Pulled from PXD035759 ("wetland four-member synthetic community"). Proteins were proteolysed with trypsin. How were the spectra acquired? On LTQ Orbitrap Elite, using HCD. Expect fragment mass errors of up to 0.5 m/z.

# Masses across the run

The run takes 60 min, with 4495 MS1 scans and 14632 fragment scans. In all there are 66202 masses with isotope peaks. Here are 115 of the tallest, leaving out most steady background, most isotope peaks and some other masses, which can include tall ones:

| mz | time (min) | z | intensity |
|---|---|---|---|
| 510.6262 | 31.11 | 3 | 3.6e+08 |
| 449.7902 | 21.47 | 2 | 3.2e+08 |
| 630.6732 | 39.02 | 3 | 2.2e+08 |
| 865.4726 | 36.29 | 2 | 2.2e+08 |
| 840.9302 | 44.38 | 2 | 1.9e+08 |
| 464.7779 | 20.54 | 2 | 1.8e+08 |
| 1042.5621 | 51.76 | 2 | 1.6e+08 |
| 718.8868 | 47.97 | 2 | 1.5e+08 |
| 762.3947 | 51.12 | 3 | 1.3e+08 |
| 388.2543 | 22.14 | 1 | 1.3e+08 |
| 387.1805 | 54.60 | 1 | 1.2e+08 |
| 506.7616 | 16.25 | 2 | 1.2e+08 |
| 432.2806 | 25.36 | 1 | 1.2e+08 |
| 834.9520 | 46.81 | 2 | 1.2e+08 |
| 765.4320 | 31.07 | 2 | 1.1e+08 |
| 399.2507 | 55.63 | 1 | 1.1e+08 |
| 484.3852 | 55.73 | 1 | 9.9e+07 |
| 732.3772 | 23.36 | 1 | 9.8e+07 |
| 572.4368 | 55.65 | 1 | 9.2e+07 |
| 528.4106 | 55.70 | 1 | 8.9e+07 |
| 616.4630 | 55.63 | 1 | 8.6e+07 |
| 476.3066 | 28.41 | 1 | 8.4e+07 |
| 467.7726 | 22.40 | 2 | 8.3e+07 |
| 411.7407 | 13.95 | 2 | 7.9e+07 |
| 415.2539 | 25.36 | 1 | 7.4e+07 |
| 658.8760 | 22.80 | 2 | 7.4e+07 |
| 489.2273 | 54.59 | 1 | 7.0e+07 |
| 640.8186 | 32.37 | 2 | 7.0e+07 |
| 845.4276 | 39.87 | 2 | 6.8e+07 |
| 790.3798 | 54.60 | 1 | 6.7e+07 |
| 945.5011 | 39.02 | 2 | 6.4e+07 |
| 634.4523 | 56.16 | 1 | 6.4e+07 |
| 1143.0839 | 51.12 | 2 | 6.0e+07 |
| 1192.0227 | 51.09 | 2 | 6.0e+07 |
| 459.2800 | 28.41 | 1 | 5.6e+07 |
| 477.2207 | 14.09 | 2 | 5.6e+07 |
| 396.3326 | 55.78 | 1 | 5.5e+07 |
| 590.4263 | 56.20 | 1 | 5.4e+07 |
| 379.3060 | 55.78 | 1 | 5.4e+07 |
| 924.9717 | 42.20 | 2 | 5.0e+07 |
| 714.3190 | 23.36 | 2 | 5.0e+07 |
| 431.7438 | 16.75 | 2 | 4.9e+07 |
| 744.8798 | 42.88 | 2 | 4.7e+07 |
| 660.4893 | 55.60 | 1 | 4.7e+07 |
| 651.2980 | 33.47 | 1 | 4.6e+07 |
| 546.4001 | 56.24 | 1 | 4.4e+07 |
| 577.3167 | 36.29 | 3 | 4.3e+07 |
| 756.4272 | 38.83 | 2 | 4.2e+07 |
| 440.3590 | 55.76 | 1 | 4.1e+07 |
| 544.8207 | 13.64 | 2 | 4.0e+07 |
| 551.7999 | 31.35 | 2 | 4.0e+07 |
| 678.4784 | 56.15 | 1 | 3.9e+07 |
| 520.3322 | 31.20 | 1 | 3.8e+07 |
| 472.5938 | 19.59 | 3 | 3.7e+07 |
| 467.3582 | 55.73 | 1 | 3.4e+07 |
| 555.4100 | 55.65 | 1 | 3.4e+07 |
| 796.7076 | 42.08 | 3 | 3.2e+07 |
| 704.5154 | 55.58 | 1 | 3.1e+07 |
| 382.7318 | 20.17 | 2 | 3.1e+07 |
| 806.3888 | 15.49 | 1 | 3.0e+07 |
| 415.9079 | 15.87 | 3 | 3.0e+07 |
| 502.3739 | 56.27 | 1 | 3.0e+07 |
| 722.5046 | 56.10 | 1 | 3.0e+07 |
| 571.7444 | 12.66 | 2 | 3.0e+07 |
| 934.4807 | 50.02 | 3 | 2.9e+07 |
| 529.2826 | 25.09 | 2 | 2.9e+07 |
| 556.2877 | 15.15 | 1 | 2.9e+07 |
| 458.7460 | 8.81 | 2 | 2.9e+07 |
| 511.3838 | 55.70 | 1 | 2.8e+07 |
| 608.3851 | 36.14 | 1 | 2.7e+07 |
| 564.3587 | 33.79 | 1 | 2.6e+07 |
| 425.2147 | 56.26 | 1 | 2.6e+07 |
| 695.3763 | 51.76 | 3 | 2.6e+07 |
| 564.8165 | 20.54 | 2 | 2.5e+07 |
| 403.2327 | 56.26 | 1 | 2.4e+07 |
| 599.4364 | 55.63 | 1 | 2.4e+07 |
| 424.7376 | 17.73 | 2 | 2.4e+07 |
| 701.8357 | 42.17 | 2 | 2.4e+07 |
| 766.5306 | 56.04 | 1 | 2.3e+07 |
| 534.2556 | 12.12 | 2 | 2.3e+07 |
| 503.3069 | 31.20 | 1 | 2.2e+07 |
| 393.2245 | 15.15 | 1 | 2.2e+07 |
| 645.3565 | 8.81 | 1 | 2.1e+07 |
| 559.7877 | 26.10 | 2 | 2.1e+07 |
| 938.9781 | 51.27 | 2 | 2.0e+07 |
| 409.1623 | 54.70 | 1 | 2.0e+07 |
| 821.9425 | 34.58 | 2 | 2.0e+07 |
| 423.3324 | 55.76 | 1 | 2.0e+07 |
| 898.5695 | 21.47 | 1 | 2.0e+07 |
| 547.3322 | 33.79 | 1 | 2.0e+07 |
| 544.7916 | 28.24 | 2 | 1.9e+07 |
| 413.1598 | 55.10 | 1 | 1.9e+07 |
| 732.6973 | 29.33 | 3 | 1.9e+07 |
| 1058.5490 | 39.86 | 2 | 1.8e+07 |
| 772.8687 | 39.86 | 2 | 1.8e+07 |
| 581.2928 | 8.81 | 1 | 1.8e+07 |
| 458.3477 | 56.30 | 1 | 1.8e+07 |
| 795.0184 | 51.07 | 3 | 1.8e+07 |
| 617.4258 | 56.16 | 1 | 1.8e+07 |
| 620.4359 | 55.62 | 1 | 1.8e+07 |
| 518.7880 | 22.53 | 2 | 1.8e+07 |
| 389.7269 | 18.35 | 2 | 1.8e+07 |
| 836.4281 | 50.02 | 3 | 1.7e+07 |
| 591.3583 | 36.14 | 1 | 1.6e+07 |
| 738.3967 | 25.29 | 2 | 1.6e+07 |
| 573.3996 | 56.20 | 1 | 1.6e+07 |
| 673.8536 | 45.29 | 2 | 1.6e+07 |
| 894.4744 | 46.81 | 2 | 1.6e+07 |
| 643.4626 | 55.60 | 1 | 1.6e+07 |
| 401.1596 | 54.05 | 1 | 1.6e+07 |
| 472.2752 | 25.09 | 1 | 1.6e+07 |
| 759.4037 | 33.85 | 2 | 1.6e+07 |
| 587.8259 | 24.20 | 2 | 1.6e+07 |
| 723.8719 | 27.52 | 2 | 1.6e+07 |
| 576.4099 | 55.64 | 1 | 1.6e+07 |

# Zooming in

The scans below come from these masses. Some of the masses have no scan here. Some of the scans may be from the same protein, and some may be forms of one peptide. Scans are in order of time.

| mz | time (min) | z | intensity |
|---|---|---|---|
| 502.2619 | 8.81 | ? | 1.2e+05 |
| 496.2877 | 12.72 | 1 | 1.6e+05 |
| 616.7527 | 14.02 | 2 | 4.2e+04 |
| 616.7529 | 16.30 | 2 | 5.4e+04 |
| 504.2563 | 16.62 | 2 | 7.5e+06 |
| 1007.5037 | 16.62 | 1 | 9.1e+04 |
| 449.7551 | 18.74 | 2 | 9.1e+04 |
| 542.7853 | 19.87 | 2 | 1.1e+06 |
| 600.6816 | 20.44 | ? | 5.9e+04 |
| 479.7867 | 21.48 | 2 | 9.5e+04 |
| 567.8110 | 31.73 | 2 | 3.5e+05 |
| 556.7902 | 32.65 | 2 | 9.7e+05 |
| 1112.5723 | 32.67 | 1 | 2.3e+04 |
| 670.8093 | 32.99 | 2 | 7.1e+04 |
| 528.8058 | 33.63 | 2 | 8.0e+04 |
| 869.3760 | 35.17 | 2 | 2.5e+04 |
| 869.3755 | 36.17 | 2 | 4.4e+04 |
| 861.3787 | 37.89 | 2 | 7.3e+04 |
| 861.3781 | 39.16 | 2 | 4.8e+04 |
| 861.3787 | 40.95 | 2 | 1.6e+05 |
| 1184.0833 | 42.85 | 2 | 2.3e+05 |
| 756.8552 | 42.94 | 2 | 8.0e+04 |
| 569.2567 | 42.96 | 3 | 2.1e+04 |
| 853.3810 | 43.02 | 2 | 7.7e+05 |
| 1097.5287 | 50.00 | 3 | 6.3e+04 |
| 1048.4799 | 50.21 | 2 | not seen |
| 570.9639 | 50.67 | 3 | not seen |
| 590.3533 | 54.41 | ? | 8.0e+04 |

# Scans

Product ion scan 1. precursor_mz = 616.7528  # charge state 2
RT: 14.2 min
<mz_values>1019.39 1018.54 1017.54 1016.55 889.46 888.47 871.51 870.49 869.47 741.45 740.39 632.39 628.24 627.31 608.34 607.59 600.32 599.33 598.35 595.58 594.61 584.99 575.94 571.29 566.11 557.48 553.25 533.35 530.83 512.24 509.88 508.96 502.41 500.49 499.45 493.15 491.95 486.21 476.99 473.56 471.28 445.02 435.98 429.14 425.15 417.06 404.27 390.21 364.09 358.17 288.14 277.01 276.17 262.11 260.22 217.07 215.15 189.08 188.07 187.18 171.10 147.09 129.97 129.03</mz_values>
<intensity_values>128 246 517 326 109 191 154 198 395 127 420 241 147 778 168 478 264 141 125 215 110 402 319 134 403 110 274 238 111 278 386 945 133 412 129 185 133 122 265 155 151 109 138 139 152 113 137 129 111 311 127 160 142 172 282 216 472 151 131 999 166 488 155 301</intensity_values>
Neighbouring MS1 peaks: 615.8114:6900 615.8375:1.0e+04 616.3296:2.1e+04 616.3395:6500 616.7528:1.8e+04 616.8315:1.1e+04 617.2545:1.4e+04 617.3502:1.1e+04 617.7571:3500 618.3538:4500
Explained peaks:
147.09 → y1
262.11 → y2
425.15 → y3
512.24 → y4
627.31 → y5
740.39 → y6
869.47 → y7
1016.55 → y8
508.96 → y8++
217.07 → b2
364.09 → b3
493.15 → b4
189.08 → a2
607.59 → precursor-H2O++
628.24 → y5 isotope
741.45 → y6 isotope
870.49 → y7 isotope
Top hit: TDM(ox)ELDSYDK
How sure: firm

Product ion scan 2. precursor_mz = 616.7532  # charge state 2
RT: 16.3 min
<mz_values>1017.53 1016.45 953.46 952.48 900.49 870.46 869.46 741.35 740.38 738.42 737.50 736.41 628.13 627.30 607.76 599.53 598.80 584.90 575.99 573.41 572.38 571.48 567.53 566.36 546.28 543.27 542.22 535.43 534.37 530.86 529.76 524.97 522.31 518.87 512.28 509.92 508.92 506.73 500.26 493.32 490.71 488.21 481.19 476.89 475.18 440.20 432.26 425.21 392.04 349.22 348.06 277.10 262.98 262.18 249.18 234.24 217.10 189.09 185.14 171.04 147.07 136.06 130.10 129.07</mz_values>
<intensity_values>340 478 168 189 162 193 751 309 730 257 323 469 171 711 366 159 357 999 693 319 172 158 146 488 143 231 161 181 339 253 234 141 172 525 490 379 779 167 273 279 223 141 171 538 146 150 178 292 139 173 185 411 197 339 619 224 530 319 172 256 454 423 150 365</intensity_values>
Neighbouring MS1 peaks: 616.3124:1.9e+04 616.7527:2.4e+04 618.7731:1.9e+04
Same precursor as scan 1, but 2 min later. Shared peaks include that scan's y2, y3, y4, y5, y6, y7, y8 and y8++.
Explained peaks:
147.07 → y1
262.18 → y2
425.21 → y3
512.28 → y4
627.30 → y5
740.38 → y6
869.46 → y7
1016.45 → y8
508.92 → y8++
566.36 → y9++
217.10 → b2
493.32 → b4
129.07 → y1-H2O
475.18 → b4-H2O
189.09 → a2
607.76 → precursor-H2O++
136.06 → Imm-Y
628.13 → y5 isotope
741.35 → y6 isotope
870.46 → y7 isotope
1017.53 → y8 isotope
Top hit: TDM(ox)ELDSYDK
How sure: firm

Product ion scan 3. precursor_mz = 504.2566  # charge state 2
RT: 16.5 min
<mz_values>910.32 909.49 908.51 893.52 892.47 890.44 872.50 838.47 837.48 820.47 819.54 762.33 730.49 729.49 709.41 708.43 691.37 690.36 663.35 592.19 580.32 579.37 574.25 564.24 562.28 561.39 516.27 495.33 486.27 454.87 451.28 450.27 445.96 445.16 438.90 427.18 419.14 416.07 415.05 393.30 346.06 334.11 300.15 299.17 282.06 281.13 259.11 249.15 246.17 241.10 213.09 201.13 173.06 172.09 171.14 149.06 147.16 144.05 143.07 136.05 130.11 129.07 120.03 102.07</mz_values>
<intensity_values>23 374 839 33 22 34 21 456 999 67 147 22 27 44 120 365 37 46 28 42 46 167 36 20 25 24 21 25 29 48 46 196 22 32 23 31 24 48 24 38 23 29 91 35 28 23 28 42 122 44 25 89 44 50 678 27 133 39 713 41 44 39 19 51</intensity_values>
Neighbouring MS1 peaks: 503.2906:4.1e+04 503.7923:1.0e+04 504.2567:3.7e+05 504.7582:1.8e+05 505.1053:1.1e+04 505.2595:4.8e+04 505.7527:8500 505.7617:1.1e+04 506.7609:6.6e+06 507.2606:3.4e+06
Explained peaks:
147.16 → y1
246.17 → y2
393.30 → y3
450.27 → y4
579.37 → y5
708.43 → y6
837.48 → y7
908.51 → y8
171.14 → b2
300.15 → b3
762.33 → b7
130.11 → y1-NH3
561.39 → y5-H2O
562.28 → y5-NH3
690.36 → y6-H2O
819.54 → y7-H2O
890.44 → y8-H2O
143.07 → a2
495.33 → precursor-H2O++
120.03 → Imm-F
451.28 → y4 isotope
580.32 → y5 isotope
709.41 → y6 isotope
838.47 → y7 isotope
909.49 → y8 isotope
Top hit: VAEEEGFVK
How sure: firm

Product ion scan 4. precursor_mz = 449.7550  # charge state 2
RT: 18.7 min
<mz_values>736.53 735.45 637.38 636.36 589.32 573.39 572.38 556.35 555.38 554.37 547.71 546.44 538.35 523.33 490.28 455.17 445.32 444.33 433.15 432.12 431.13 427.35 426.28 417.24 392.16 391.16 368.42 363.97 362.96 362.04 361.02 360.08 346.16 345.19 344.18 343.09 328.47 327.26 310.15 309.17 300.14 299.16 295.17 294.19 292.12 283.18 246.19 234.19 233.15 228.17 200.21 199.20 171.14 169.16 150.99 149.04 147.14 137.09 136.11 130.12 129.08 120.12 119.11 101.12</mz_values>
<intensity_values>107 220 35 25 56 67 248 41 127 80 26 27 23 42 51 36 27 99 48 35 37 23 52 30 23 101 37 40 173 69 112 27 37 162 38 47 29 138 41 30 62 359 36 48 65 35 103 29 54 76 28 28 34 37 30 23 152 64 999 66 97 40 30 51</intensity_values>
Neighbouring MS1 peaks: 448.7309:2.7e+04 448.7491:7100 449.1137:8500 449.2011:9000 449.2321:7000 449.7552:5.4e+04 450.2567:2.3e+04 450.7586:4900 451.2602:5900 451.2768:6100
Explained peaks:
147.14 → y1
246.19 → y2
345.19 → y3
444.33 → y4
572.38 → y5
735.45 → y6
455.17 → b3
554.37 → b4
129.08 → y1-H2O
228.17 → y2-H2O
555.38 → y5-NH3
309.17 → b2-H2O
636.36 → b5-NH3
299.16 → a2
327.26 → y3-H2O or b2
445.32 → y4 isotope
556.35 → y5-NH3 isotope
573.39 → y5 isotope
736.53 → y6 isotope
Top hit: YYQVVVK
How sure: firm

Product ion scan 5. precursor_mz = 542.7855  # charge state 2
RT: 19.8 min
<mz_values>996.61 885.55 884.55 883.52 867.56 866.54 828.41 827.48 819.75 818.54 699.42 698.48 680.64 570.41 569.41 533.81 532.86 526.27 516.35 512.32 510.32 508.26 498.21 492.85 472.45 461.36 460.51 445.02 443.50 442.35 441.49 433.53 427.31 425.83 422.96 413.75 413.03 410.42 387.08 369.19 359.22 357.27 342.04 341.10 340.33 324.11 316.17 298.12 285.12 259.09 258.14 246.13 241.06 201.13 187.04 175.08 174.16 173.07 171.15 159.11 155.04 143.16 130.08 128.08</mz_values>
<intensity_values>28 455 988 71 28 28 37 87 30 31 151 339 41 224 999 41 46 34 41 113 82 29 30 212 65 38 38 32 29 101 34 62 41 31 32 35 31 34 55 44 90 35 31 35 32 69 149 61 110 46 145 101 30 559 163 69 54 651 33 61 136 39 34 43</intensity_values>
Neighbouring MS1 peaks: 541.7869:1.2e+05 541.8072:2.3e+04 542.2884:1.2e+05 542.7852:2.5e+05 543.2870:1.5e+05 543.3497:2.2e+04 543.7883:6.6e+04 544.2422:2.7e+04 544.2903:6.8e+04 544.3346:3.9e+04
Explained peaks:
175.08 → y1
246.13 → y2
359.22 → y3
472.45 → y4
569.41 → y5
285.12 → y5++
698.48 → y6
827.48 → y7
884.55 → y8
201.13 → b2
258.14 → b3
387.08 → b4
516.35 → b5
866.54 → y8-H2O
996.61 → y9-NH3
369.19 → b4-H2O
498.21 → b5-H2O
173.07 → a2
570.41 → y5 isotope
699.42 → y6 isotope
828.41 → y7 isotope
885.55 → y8 isotope
Top hit: AEGEEPLLAR
How sure: firm

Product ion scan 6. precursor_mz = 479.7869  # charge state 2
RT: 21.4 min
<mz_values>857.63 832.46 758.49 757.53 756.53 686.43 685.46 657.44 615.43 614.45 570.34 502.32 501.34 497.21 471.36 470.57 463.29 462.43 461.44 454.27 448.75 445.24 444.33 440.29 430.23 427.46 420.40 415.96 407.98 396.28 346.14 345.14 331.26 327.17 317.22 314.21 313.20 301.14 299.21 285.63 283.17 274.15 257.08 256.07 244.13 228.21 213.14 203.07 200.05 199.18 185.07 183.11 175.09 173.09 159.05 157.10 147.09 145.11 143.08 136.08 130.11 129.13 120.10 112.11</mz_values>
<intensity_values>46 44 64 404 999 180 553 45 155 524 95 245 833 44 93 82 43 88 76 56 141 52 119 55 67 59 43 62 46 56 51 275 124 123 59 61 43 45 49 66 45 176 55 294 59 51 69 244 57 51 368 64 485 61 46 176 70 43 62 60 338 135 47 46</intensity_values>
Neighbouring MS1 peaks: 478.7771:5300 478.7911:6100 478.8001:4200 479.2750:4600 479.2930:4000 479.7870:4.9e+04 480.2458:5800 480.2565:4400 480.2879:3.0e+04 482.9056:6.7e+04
Explained peaks:
331.26 → y3
444.33 → y4
501.34 → y5
614.45 → y6
685.46 → y7
756.53 → y8
857.63 → y9
203.07 → b2
345.14 → b4
157.10 → y1-H2O
313.20 → y3-H2O
314.21 → y3-NH3
185.07 → b2-H2O
256.07 → b3-H2O
327.17 → b4-H2O
440.29 → b5-H2O
497.21 → b6-H2O
317.22 → a4
657.44 → a8
175.09 → y1 or a2
274.15 → b3 or y2
470.57 → precursor-H2O++
502.32 → y5 isotope
615.43 → y6 isotope
686.43 → y7 isotope
757.53 → y8 isotope
Top hit: TTAAIGLGVR
How sure: firm

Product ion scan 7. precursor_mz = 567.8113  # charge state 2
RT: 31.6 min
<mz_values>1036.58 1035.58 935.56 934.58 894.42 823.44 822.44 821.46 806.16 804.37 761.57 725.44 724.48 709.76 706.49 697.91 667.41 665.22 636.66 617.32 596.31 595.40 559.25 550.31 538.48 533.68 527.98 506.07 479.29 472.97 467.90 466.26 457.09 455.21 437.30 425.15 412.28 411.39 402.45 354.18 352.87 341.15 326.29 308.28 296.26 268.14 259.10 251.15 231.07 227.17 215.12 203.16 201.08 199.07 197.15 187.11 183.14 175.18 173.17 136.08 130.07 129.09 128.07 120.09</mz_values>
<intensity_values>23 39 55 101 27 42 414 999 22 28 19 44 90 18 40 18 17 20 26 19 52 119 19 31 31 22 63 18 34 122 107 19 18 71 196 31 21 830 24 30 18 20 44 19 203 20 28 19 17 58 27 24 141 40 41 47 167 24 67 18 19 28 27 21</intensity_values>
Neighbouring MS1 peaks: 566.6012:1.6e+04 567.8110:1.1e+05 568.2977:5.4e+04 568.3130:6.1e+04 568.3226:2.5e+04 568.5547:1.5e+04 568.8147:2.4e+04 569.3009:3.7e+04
Explained peaks:
175.18 → y1
425.15 → y3
538.48 → y4
595.40 → y5
724.48 → y6
821.46 → y7
934.58 → y8
467.90 → y8++
1035.58 → y9
201.08 → b2
706.49 → y6-H2O
804.37 → y7-NH3
183.14 → b2-H2O
296.26 → b3-H2O
173.17 → a2
411.39 → b4 or y7++
596.31 → y5 isotope
725.44 → y6 isotope
822.44 → y7 isotope
935.56 → y8 isotope
1036.58 → y9 isotope
Top hit: VTIPEGLSYR
How sure: firm

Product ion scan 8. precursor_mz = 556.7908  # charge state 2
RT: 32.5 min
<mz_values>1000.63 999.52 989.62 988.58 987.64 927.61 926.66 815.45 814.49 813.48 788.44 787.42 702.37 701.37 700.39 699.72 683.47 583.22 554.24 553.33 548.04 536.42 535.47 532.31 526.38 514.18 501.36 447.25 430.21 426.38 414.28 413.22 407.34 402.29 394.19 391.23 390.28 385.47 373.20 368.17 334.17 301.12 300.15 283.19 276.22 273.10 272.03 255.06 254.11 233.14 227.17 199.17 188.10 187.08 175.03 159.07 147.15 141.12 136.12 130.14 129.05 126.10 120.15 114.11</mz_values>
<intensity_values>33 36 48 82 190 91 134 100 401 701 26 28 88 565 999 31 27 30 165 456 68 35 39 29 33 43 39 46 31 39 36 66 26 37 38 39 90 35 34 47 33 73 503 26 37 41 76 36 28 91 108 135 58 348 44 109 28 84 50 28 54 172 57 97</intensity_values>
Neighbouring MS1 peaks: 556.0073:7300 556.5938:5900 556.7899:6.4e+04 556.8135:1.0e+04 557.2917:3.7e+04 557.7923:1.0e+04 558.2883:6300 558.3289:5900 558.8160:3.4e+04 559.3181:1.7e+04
Explained peaks:
175.03 → y1
276.22 → y2
390.28 → y3
553.33 → y4
700.39 → y5
813.48 → y6
407.34 → y6++
926.66 → y7
187.08 → b2
300.15 → b3
413.22 → b4
373.20 → y3-NH3
159.07 → a2
532.31 → a5
120.15 → Imm-F
136.12 → Imm-Y
554.24 → y4 isotope
701.37 → y5 isotope
814.49 → y6 isotope
927.61 → y7 isotope
Top hit: GEILFYNTR
How sure: firm

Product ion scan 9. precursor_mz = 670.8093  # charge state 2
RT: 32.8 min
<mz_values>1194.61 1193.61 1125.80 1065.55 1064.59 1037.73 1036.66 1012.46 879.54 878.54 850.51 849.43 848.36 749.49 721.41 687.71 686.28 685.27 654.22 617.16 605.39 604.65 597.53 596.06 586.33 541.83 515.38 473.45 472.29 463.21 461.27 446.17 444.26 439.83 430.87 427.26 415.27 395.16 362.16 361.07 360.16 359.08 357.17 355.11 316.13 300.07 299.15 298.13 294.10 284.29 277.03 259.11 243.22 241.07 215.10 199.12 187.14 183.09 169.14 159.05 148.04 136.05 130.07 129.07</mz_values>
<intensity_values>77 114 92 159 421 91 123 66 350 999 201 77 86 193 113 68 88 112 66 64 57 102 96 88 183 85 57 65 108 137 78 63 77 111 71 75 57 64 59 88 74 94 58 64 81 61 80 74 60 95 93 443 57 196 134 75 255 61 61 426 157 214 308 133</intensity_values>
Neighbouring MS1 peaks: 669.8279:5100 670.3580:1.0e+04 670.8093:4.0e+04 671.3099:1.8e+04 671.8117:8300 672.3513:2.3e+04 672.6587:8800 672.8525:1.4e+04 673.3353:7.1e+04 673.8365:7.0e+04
Explained peaks:
148.04 → y1
277.03 → y2
463.21 → y3
472.29 → b4
586.33 → b6
749.49 → b7
878.54 → b8
439.83 → b8++
1064.59 → b9
1193.61 → b10
597.53 → b10++
259.11 → y2-H2O
446.17 → y3-NH3
241.07 → b2-NH3
129.07 → a1
444.26 → a4
721.41 → a7
850.51 → a8
136.05 → Imm-Y
159.05 → Imm-W
879.54 → b8 isotope
1065.55 → b9 isotope
1194.61 → b10 isotope
Top hit: RTTIGGYEWEE
How sure: good

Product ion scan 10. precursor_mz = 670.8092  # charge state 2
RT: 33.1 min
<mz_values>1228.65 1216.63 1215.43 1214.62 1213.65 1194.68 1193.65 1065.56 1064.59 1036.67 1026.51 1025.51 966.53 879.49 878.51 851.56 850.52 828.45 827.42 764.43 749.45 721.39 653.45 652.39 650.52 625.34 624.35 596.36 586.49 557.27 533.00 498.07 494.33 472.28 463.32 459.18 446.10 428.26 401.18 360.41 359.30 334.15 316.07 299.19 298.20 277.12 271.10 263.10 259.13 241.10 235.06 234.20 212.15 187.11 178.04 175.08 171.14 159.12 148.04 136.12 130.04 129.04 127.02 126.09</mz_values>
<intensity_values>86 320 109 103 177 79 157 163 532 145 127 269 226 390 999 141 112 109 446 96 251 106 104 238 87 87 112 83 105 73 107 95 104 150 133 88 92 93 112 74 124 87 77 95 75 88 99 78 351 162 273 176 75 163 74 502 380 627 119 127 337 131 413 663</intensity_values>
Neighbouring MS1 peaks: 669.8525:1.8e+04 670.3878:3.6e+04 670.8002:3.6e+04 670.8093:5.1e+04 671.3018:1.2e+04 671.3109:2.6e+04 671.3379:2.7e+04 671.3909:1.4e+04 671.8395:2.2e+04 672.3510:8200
The same precursor as scan 9 and at about the same time. Recurring here: that scan's b6, b7, b8, b9, b10, y1, y2 and y3.
Explained peaks:
148.04 → y1
277.12 → y2
463.32 → y3
359.30 → b3
472.28 → b4
586.49 → b6
749.45 → b7
878.51 → b8
1064.59 → b9
533.00 → b9++
1193.65 → b10
259.13 → y2-H2O
241.10 → b2-NH3
850.52 → a8
136.12 → Imm-Y
159.12 → Imm-W
879.49 → b8 isotope
1065.56 → b9 isotope
1194.68 → b10 isotope
Top hit: RTTIGGYEWEE
How sure: good

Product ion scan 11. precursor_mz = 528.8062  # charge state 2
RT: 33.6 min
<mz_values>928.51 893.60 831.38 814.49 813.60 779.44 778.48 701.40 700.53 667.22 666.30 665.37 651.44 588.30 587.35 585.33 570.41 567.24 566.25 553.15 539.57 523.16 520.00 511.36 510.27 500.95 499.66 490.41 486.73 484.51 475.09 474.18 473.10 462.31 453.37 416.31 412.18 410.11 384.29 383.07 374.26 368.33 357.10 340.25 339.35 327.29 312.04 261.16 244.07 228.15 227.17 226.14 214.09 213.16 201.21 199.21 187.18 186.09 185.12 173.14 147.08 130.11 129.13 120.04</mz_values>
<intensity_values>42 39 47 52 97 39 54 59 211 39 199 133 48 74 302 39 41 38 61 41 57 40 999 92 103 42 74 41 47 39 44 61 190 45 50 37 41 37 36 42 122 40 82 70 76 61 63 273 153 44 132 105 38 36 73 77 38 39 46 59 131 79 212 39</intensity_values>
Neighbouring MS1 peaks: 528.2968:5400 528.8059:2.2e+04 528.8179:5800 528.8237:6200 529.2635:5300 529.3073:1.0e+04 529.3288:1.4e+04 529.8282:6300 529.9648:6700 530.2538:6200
Explained peaks:
147.08 → y1
261.16 → y2
374.26 → y3
587.35 → y5
700.53 → y6
813.60 → y7
928.51 → y8
244.07 → b2
357.10 → b3
129.13 → y1-H2O
570.41 → y5-NH3
226.14 → b2-H2O
227.17 → b2-NH3
566.25 → b5-H2O
665.37 → b6-H2O
666.30 → b6-NH3
778.48 → b7-H2O
520.00 → precursor-H2O++
588.30 → y5 isotope
667.22 → b6-NH3 isotope
701.40 → y6 isotope
814.49 → y7 isotope
Top hit: QDLLNVINK
How sure: firm

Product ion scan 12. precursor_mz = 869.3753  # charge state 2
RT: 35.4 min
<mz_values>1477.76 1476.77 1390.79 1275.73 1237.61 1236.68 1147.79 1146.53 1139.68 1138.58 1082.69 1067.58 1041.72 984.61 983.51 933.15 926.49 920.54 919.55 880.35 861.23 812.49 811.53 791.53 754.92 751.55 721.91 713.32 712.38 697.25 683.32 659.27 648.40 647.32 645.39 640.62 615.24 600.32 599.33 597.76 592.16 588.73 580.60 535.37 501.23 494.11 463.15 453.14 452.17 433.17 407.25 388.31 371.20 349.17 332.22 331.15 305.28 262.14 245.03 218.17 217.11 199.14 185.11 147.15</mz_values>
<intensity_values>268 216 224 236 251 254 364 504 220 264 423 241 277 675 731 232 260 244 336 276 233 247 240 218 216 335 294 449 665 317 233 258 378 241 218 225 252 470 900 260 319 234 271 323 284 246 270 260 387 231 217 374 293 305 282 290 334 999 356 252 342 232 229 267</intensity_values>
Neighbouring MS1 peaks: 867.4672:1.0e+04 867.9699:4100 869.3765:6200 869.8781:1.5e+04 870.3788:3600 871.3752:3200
Explained peaks:
147.15 → y1
218.17 → y2
305.28 → y3
452.17 → y4
599.33 → y5
712.38 → y6
811.53 → y7
926.49 → y8
983.51 → y9
1146.53 → y10
1275.73 → y11
1476.77 → y13
262.14 → b2
349.17 → b3
463.15 → b4
592.16 → b5
245.03 → b2-NH3
331.15 → b3-H2O
600.32 → y5 isotope
Top hit: M(ox)NSNEYGDVLFM(ox)SAK
How sure: firm

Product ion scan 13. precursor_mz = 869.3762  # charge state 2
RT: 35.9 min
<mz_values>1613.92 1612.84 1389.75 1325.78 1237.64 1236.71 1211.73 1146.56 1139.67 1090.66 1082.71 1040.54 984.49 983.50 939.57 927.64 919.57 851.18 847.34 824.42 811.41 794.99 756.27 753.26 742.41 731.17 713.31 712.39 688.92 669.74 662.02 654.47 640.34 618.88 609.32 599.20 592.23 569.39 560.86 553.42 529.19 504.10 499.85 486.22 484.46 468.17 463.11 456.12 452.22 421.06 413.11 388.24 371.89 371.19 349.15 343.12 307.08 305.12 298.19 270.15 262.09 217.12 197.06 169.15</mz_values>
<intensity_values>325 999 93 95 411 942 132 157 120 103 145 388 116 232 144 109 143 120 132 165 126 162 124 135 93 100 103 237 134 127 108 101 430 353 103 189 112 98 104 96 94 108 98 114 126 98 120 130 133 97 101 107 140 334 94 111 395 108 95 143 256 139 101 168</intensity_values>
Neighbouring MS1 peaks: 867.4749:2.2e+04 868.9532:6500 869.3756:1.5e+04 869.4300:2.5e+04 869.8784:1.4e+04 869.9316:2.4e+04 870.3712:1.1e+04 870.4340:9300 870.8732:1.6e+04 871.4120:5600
Same precursor as scan 12. Recurring here: that scan's b5, y3, y4, y5, y6, y7, y9 and y10.
Explained peaks:
305.12 → y3
452.22 → y4
599.20 → y5
712.39 → y6
811.41 → y7
983.50 → y9
1146.56 → y10
1389.75 → y12
262.09 → b2
349.15 → b3
463.11 → b4
592.23 → b5
713.31 → y6 isotope
984.49 → y9 isotope
Top hit: M(ox)NSNEYGDVLFM(ox)SAK
How sure: good

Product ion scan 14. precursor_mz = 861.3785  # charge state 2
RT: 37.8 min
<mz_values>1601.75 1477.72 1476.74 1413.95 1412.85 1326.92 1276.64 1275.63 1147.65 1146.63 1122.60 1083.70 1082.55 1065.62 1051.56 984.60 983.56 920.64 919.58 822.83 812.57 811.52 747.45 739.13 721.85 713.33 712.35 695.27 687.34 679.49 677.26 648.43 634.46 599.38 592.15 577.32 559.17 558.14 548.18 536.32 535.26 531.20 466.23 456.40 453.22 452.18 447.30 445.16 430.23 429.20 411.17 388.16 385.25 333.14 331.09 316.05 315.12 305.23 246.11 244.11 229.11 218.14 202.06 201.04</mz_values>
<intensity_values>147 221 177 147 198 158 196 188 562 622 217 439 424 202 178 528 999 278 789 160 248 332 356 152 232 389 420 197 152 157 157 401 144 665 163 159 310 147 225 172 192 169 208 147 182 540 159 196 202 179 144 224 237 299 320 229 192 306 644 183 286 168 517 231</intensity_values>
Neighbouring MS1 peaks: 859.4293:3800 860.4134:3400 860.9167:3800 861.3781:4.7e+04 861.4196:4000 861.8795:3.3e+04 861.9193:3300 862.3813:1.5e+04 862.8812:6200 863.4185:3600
Against scan 12, the neutral mass is about 15.99 Da lighter. The peaks in common include that scan's y4, y5, y6, y7, y9, y10, y11 and y13. Shifted by that mass: that scan's b2 to 246.11, b3 to 333.14, b4 to 447.30.
Explained peaks:
305.23 → y3
452.18 → y4
599.38 → y5
712.35 → y6
811.52 → y7
983.56 → y9
1146.63 → y10
1275.63 → y11
1476.74 → y13
246.11 → b2
333.14 → b3
447.30 → b4
229.11 → b2-NH3
315.12 → b3-H2O
316.05 → b3-NH3
429.20 → b4-H2O
430.23 → b4-NH3
559.17 → b5-NH3
548.18 → a5
218.14 → a2 or y2
695.27 → y12++ or y6-NH3
739.13 → y13++ or b6
453.22 → y4 isotope
984.60 → y9 isotope
1147.65 → y10 isotope
Top hit: MNSNEYGDVLFM(ox)SAK
How sure: firm

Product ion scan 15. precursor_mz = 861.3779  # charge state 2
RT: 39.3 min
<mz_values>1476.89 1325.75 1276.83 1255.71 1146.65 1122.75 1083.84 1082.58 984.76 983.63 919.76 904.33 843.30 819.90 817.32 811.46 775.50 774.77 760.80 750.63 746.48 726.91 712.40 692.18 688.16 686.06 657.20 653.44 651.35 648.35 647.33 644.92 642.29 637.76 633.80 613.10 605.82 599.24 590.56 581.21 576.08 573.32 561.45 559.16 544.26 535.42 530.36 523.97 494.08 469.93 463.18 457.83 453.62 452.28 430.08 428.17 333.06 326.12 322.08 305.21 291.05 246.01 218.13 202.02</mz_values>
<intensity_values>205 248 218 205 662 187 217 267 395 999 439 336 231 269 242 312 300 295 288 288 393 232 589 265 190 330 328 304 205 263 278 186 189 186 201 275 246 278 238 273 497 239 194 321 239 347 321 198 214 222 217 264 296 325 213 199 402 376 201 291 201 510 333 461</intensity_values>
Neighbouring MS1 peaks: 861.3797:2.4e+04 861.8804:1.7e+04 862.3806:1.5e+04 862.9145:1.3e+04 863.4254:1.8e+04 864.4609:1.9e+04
The same precursor as scan 14, but 2 min later. The peaks in common include that scan's b3, y4, y5, y6, y7, y9, y10 and y13.
Explained peaks:
452.28 → y4
599.24 → y5
712.40 → y6
811.46 → y7
983.63 → y9
1146.65 → y10
1476.89 → y13
246.01 → b2
333.06 → b3
576.08 → b5
581.21 → y5-H2O
430.08 → b4-NH3
559.16 → b5-NH3
218.13 → y2 or a2
305.21 → y3 or a3
984.76 → y9 isotope
Top hit: MNSNEYGDVLFM(ox)SAK
How sure: firm

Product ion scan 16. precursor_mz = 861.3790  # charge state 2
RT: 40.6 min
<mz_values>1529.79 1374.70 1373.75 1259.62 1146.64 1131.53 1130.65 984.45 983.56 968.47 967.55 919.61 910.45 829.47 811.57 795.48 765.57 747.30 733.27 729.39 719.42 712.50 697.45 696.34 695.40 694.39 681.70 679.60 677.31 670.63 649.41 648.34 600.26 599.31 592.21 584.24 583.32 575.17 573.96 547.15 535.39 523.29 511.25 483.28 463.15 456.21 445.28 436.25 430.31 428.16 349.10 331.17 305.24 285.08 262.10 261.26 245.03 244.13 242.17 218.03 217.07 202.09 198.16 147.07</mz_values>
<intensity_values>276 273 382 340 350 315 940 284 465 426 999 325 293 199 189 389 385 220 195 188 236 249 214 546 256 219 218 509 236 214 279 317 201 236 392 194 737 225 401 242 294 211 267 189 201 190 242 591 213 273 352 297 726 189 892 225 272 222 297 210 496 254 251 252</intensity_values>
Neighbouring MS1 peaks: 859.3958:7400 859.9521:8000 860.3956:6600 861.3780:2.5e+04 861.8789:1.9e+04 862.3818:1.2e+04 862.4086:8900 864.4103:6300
Relative to scan 12, the neutral mass is about 15.99 Da lighter. Shared peaks include that scan's b2, b3, b4, b5, y1 and y3. Moved by the same mass: scan 12's y4 to 436.25, y5 to 583.32, y6 to 696.34, y7 to 795.48, y8 to 910.45.
Explained peaks:
147.07 → y1
305.24 → y3
436.25 → y4
583.32 → y5
696.34 → y6
795.48 → y7
910.45 → y8
967.55 → y9
1130.65 → y10
1259.62 → y11
1373.75 → y12
262.10 → b2
349.10 → b3
463.15 → b4
592.21 → b5
244.13 → b2-H2O
245.03 → b2-NH3
331.17 → b3-H2O
445.28 → b4-H2O
584.24 → y5 isotope
697.45 → y6 isotope
968.47 → y9 isotope
1131.53 → y10 isotope
1374.70 → y12 isotope
Top hit: M(ox)NSNEYGDVLFMSAK
How sure: firm

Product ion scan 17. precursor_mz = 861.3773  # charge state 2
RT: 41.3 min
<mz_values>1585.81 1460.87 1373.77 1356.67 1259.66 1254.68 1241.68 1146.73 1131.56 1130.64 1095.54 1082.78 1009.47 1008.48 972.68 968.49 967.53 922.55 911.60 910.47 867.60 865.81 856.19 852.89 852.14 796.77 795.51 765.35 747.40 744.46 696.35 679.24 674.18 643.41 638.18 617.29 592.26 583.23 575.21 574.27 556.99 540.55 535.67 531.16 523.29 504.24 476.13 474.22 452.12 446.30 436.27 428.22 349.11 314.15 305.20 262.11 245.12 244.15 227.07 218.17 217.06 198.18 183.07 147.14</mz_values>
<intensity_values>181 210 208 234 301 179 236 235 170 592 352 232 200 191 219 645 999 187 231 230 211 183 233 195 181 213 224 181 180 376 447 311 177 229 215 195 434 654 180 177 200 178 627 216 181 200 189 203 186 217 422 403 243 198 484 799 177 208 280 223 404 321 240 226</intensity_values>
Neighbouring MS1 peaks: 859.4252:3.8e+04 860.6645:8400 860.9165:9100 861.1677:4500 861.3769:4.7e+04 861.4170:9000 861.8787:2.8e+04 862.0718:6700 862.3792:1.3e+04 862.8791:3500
The same precursor as scan 16. Recurring here: scan 16's y5, y6, y7, y8, y9, y10, y11 and y12.
Explained peaks:
147.14 → y1
218.17 → y2
305.20 → y3
436.27 → y4
583.23 → y5
696.35 → y6
795.51 → y7
910.47 → y8
967.53 → y9
1130.64 → y10
1259.66 → y11
1373.77 → y12
262.11 → b2
349.11 → b3
592.26 → b5
556.99 → y10-H2O++
1241.68 → y11-H2O
1356.67 → y12-NH3
244.15 → b2-H2O
446.30 → b4-NH3
574.27 → b5-H2O
575.21 → b5-NH3
1008.48 → b9-H2O
1009.47 → b9-NH3
968.49 → y9 isotope
1131.56 → y10 isotope
Top hit: M(ox)NSNEYGDVLFMSAK
How sure: firm

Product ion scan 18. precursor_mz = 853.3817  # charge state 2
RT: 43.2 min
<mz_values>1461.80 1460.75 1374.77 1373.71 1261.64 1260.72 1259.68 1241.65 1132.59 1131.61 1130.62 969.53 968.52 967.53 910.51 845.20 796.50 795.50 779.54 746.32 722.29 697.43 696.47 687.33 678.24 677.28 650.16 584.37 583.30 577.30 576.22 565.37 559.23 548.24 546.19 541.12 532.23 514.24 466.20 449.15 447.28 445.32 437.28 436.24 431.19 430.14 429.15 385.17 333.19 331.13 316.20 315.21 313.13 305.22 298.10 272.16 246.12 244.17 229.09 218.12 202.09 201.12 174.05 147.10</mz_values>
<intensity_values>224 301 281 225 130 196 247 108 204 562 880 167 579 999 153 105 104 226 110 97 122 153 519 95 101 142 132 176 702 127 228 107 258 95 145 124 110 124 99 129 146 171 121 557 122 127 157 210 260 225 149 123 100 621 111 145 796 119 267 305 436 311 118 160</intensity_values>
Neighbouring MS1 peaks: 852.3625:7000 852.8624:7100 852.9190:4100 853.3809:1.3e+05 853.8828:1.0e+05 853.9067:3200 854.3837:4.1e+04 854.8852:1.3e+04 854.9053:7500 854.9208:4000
Compared with scan 17, the neutral mass is about 15.99 Da lighter. Recurring here: scan 17's y5, y6, y7, y8, y9, y10, y11 and y12. Shifted by that mass: scan 17's b2 to 246.12, b3 to 333.19, b5 to 576.22.
Explained peaks:
147.10 → y1
436.24 → y4
583.30 → y5
696.47 → y6
795.50 → y7
910.51 → y8
967.53 → y9
1130.62 → y10
1259.68 → y11
1373.71 → y12
687.33 → y12++
1460.75 → y13
246.12 → b2
333.19 → b3
447.28 → b4
576.22 → b5
201.12 → y2-NH3
565.37 → y5-H2O
1241.65 → y11-H2O
229.09 → b2-NH3
315.21 → b3-H2O
316.20 → b3-NH3
429.15 → b4-H2O
559.23 → b5-NH3
722.29 → b6-NH3
548.24 → a5
218.12 → a2 or y2
305.22 → y3 or a3
437.28 → y4 isotope
584.37 → y5 isotope
697.43 → y6 isotope
796.50 → y7 isotope
968.52 → y9 isotope
1131.61 → y10 isotope
1260.72 → y11 isotope
1461.80 → y13 isotope
Top hit: MNSNEYGDVLFMSAK
How sure: firm

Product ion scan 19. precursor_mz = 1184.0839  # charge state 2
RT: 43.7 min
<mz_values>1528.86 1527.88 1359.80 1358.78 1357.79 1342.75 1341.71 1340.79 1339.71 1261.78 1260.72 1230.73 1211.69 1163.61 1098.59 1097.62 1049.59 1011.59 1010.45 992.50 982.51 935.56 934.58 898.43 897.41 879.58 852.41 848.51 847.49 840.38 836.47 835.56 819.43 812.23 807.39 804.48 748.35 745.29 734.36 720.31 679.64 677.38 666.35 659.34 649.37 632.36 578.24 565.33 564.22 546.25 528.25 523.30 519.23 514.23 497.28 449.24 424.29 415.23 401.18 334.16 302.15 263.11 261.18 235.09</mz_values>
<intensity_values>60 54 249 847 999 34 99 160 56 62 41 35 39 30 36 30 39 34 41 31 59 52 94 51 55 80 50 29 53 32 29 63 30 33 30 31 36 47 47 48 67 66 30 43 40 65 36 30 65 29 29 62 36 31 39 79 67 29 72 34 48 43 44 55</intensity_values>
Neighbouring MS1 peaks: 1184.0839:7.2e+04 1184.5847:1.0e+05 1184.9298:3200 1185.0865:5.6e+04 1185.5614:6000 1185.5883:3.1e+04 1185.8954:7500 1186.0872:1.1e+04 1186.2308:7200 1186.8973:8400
Explained peaks:
261.18 → y2
424.29 → y3
523.30 → y4
1049.59 → y10
1163.61 → y11
1260.72 → y12
1357.79 → y13
1527.88 → y15
263.11 → b2
449.24 → b4
564.22 → b5
677.38 → b6
840.38 → b7
897.41 → b8
1010.45 → b9
804.48 → y7-NH3
1339.71 → y13-H2O
1340.79 → y13-NH3
302.15 → b3-H2O
546.25 → b5-H2O
659.34 → b6-H2O
879.58 → b8-H2O
1528.86 → b15-H2O
235.09 → a2
649.37 → a6
982.51 → a9
565.33 → b5 isotope
1341.71 → y13-NH3 isotope
1358.78 → y13 isotope
Top hit: YVGEDIYGIPPNGNGQGIVYNK
How sure: firm

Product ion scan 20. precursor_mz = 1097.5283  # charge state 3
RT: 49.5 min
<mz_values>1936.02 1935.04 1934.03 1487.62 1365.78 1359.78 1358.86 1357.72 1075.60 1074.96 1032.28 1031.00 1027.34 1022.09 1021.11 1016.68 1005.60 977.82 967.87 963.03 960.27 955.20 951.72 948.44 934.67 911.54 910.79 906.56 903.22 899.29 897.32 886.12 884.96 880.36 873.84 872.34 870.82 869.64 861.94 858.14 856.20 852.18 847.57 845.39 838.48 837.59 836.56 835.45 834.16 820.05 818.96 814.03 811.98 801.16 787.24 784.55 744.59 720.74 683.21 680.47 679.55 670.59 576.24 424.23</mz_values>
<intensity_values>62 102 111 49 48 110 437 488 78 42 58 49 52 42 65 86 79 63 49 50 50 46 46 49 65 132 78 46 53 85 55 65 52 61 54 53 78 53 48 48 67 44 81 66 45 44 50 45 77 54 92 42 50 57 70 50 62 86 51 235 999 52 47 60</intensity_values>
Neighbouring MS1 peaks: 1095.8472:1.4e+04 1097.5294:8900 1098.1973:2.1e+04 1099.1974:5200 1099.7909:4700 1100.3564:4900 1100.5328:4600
Relative to scan 19, the neutral mass is about 923.41 Da heavier. Shared peaks include scan 19's y3 and y13. Moved by the same mass: that scan's b5 to 1487.62 (b12 here), b9 to 1934.03 (b16 here).
Explained peaks:
424.23 → y3
1357.72 → y13
679.55 → y13++
960.27 → y18++
1487.62 → b12
1934.03 → b16
906.56 → b7-H2O
1358.86 → y13 isotope
1935.04 → b16 isotope
Top hit: YDFVQDRYVGEDIYGIPPNGNGQGIVYNK
How sure: tentative

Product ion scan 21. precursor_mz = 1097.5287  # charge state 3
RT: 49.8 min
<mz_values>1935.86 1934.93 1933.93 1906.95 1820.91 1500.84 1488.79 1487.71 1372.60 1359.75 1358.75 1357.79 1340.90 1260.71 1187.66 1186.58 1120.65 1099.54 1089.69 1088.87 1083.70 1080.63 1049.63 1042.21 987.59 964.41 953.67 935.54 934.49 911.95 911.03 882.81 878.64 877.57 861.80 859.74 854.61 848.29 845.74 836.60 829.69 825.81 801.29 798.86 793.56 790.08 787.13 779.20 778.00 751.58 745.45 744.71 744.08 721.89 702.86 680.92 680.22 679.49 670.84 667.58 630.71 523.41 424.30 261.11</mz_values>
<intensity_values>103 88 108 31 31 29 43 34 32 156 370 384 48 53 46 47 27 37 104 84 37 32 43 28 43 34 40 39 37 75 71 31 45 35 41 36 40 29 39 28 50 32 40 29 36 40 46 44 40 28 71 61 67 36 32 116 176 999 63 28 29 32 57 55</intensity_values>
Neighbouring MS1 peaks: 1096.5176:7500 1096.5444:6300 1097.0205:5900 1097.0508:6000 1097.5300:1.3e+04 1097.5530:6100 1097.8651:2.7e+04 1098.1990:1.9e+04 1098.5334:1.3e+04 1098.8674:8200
Against scan 19, this peptide measures about 923.41 Da heavier. Recurring here: scan 19's y3, y4, y10, y12 and y13. Shifted by that mass: that scan's b2 to 1186.58 (b9 here), b4 to 1372.60 (b11 here), b5 to 1487.71 (b12 here), b8 to 1820.91 (b15 here), b9 to 1933.93 (b16 here).
Explained peaks:
424.30 → y3
523.41 → y4
878.64 → y8
1049.63 → y10
1260.71 → y12
1357.79 → y13
679.49 → y13++
1186.58 → b9
1372.60 → b11
1487.71 → b12
1820.91 → b15
911.03 → b15++
1933.93 → b16
1358.75 → y13 isotope
1934.93 → b16 isotope
Top hit: YDFVQDRYVGEDIYGIPPNGNGQGIVYNK
How sure: good

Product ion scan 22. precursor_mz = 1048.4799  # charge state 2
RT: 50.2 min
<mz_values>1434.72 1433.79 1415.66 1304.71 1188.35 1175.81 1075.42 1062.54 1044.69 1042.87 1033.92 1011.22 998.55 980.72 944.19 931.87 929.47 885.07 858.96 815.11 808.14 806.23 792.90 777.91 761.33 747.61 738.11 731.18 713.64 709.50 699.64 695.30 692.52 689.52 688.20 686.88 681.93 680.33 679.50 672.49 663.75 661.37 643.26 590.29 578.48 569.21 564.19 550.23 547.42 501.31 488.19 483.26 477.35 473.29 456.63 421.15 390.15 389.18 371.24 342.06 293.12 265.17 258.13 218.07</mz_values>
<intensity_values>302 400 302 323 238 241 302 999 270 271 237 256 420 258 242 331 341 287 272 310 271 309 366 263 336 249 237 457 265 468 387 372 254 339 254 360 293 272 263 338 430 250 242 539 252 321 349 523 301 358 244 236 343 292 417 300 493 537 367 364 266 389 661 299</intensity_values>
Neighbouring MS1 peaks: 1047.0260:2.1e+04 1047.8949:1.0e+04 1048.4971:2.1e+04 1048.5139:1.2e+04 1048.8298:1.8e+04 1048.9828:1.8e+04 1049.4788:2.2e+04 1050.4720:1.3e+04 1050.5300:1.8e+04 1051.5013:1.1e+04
Explained peaks:
218.07 → y2
477.35 → y5
590.29 → y6
689.52 → y7
1062.54 → y10
1175.81 → y11
1304.71 → y12
1433.79 → y13
293.12 → b2
421.15 → b3
550.23 → b4
1044.69 → y10-H2O
265.17 → a2
1434.72 → y13 isotope
Top hit: YEQEIEELDEEVLSGDKA
How sure: firm

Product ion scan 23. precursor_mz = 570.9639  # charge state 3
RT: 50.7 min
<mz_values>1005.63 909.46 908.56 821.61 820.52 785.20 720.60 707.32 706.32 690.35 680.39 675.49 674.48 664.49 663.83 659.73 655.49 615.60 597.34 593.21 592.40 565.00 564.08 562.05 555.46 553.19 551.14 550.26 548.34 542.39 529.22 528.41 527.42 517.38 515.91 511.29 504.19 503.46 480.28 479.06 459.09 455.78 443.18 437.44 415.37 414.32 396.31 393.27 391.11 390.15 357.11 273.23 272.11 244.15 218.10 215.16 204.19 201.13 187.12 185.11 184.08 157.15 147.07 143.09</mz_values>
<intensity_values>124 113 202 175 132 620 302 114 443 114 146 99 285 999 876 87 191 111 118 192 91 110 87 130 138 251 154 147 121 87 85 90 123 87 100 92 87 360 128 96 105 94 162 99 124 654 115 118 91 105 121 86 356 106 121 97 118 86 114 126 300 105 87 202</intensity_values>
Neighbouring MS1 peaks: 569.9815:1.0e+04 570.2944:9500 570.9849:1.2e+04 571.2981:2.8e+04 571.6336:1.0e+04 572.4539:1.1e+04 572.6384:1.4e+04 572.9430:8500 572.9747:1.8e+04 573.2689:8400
Explained peaks:
147.07 → y1
204.19 → y2
414.32 → y4
527.42 → y5
674.48 → y6
821.61 → y7
908.56 → y8
1005.63 → y9
503.46 → y9++
706.32 → b6
396.31 → y4-H2O
593.21 → b5 or b10++
565.00 → precursor-H2O+++
415.37 → y4 isotope
675.49 → y6 isotope
707.32 → b6 isotope
909.46 → y8 isotope
Top hit: M(ox)KDSDLPSFFIPLGK
How sure: firm

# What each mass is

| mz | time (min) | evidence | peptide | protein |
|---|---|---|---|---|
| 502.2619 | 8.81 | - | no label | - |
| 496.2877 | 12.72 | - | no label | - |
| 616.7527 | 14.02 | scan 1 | TDM(ox)ELDSYDK | Extracellular solute-binding protein family 1 (B8I8V9) |
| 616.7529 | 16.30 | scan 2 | TDM(ox)ELDSYDK | Extracellular solute-binding protein family 1 (B8I8V9) |
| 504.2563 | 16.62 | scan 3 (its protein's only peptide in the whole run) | VAEEEGFVK | DUF370 domain-containing protein (B8I3R6) (rests on one peptide) |
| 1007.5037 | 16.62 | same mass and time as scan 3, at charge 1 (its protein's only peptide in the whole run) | VAEEEGFVK | DUF370 domain-containing protein (B8I3R6) (rests on one peptide) |
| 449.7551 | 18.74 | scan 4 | YYQVVVK | Uncharacterized protein (B8I7H4) |
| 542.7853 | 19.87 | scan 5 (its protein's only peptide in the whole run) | AEGEEPLLAR | Hydrogenase, putative (Q729F1) (rests on one peptide) |
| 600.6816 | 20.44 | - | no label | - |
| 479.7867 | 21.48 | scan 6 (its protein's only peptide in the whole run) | TTAAIGLGVR | ATP:corrinoid adenosyltransferase BtuR/CobO/CobP (B8I189) (rests on one peptide) |
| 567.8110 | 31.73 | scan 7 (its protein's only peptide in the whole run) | VTIPEGLSYR | mltG (rests on one peptide) |
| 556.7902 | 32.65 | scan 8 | GEILFYNTR | Extracellular solute-binding protein family 1 (B8I8V9) |
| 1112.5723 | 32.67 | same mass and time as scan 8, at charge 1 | GEILFYNTR | Extracellular solute-binding protein family 1 (B8I8V9) |
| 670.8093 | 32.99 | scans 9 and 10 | RTTIGGYEWEE | Uncharacterized protein (B8I7H4) |
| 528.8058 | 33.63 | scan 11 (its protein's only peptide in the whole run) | QDLLNVINK | Phospholipid/glycerol acyltransferase (B8I172) (rests on one peptide) |
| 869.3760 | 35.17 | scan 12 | M(ox)NSNEYGDVLFM(ox)SAK | Extracellular solute-binding protein family 1 (B8I8V9) |
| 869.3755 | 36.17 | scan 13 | M(ox)NSNEYGDVLFM(ox)SAK | Extracellular solute-binding protein family 1 (B8I8V9) |
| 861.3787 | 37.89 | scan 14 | MNSNEYGDVLFM(ox)SAK | Extracellular solute-binding protein family 1 (B8I8V9) |
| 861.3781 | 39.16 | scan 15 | MNSNEYGDVLFM(ox)SAK | Extracellular solute-binding protein family 1 (B8I8V9) |
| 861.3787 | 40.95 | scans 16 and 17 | M(ox)NSNEYGDVLFMSAK | Extracellular solute-binding protein family 1 (B8I8V9) |
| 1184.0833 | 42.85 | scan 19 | YVGEDIYGIPPNGNGQGIVYNK | Extracellular solute-binding protein family 1 (B8I8V9) |
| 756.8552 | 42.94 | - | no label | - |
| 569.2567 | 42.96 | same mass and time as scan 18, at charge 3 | MNSNEYGDVLFMSAK | Extracellular solute-binding protein family 1 (B8I8V9) |
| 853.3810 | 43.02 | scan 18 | MNSNEYGDVLFMSAK | Extracellular solute-binding protein family 1 (B8I8V9) |
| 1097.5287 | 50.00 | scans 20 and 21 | YDFVQDRYVGEDIYGIPPNGNGQGIVYNK | Extracellular solute-binding protein family 1 (B8I8V9) |
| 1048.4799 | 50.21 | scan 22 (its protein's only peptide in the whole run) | YEQEIEELDEEVLSGDKA | Single-stranded DNA-binding protein (B8I053) (rests on one peptide) |
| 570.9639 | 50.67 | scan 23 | M(ox)KDSDLPSFFIPLGK | Extracellular solute-binding protein family 1 (B8I8V9) |
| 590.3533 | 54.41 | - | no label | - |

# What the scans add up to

- Scans 1, 2, 8, 12, 13, 14, 15, 16, 17, 18, 19, 21 and 23: 6 peptides of Extracellular solute-binding protein family 1 (Ccel_2997, B8I8V9). These scans cover residues 54-72, 106-135 and 143-171 of its 462 residues. Scan 20 may belong here too.
- Scans 4, 9 and 10: 2 peptides of Uncharacterized protein (Ccel_2736, B8I7H4). These scans cover residues 71-77 and 128-138 of its 138 residues.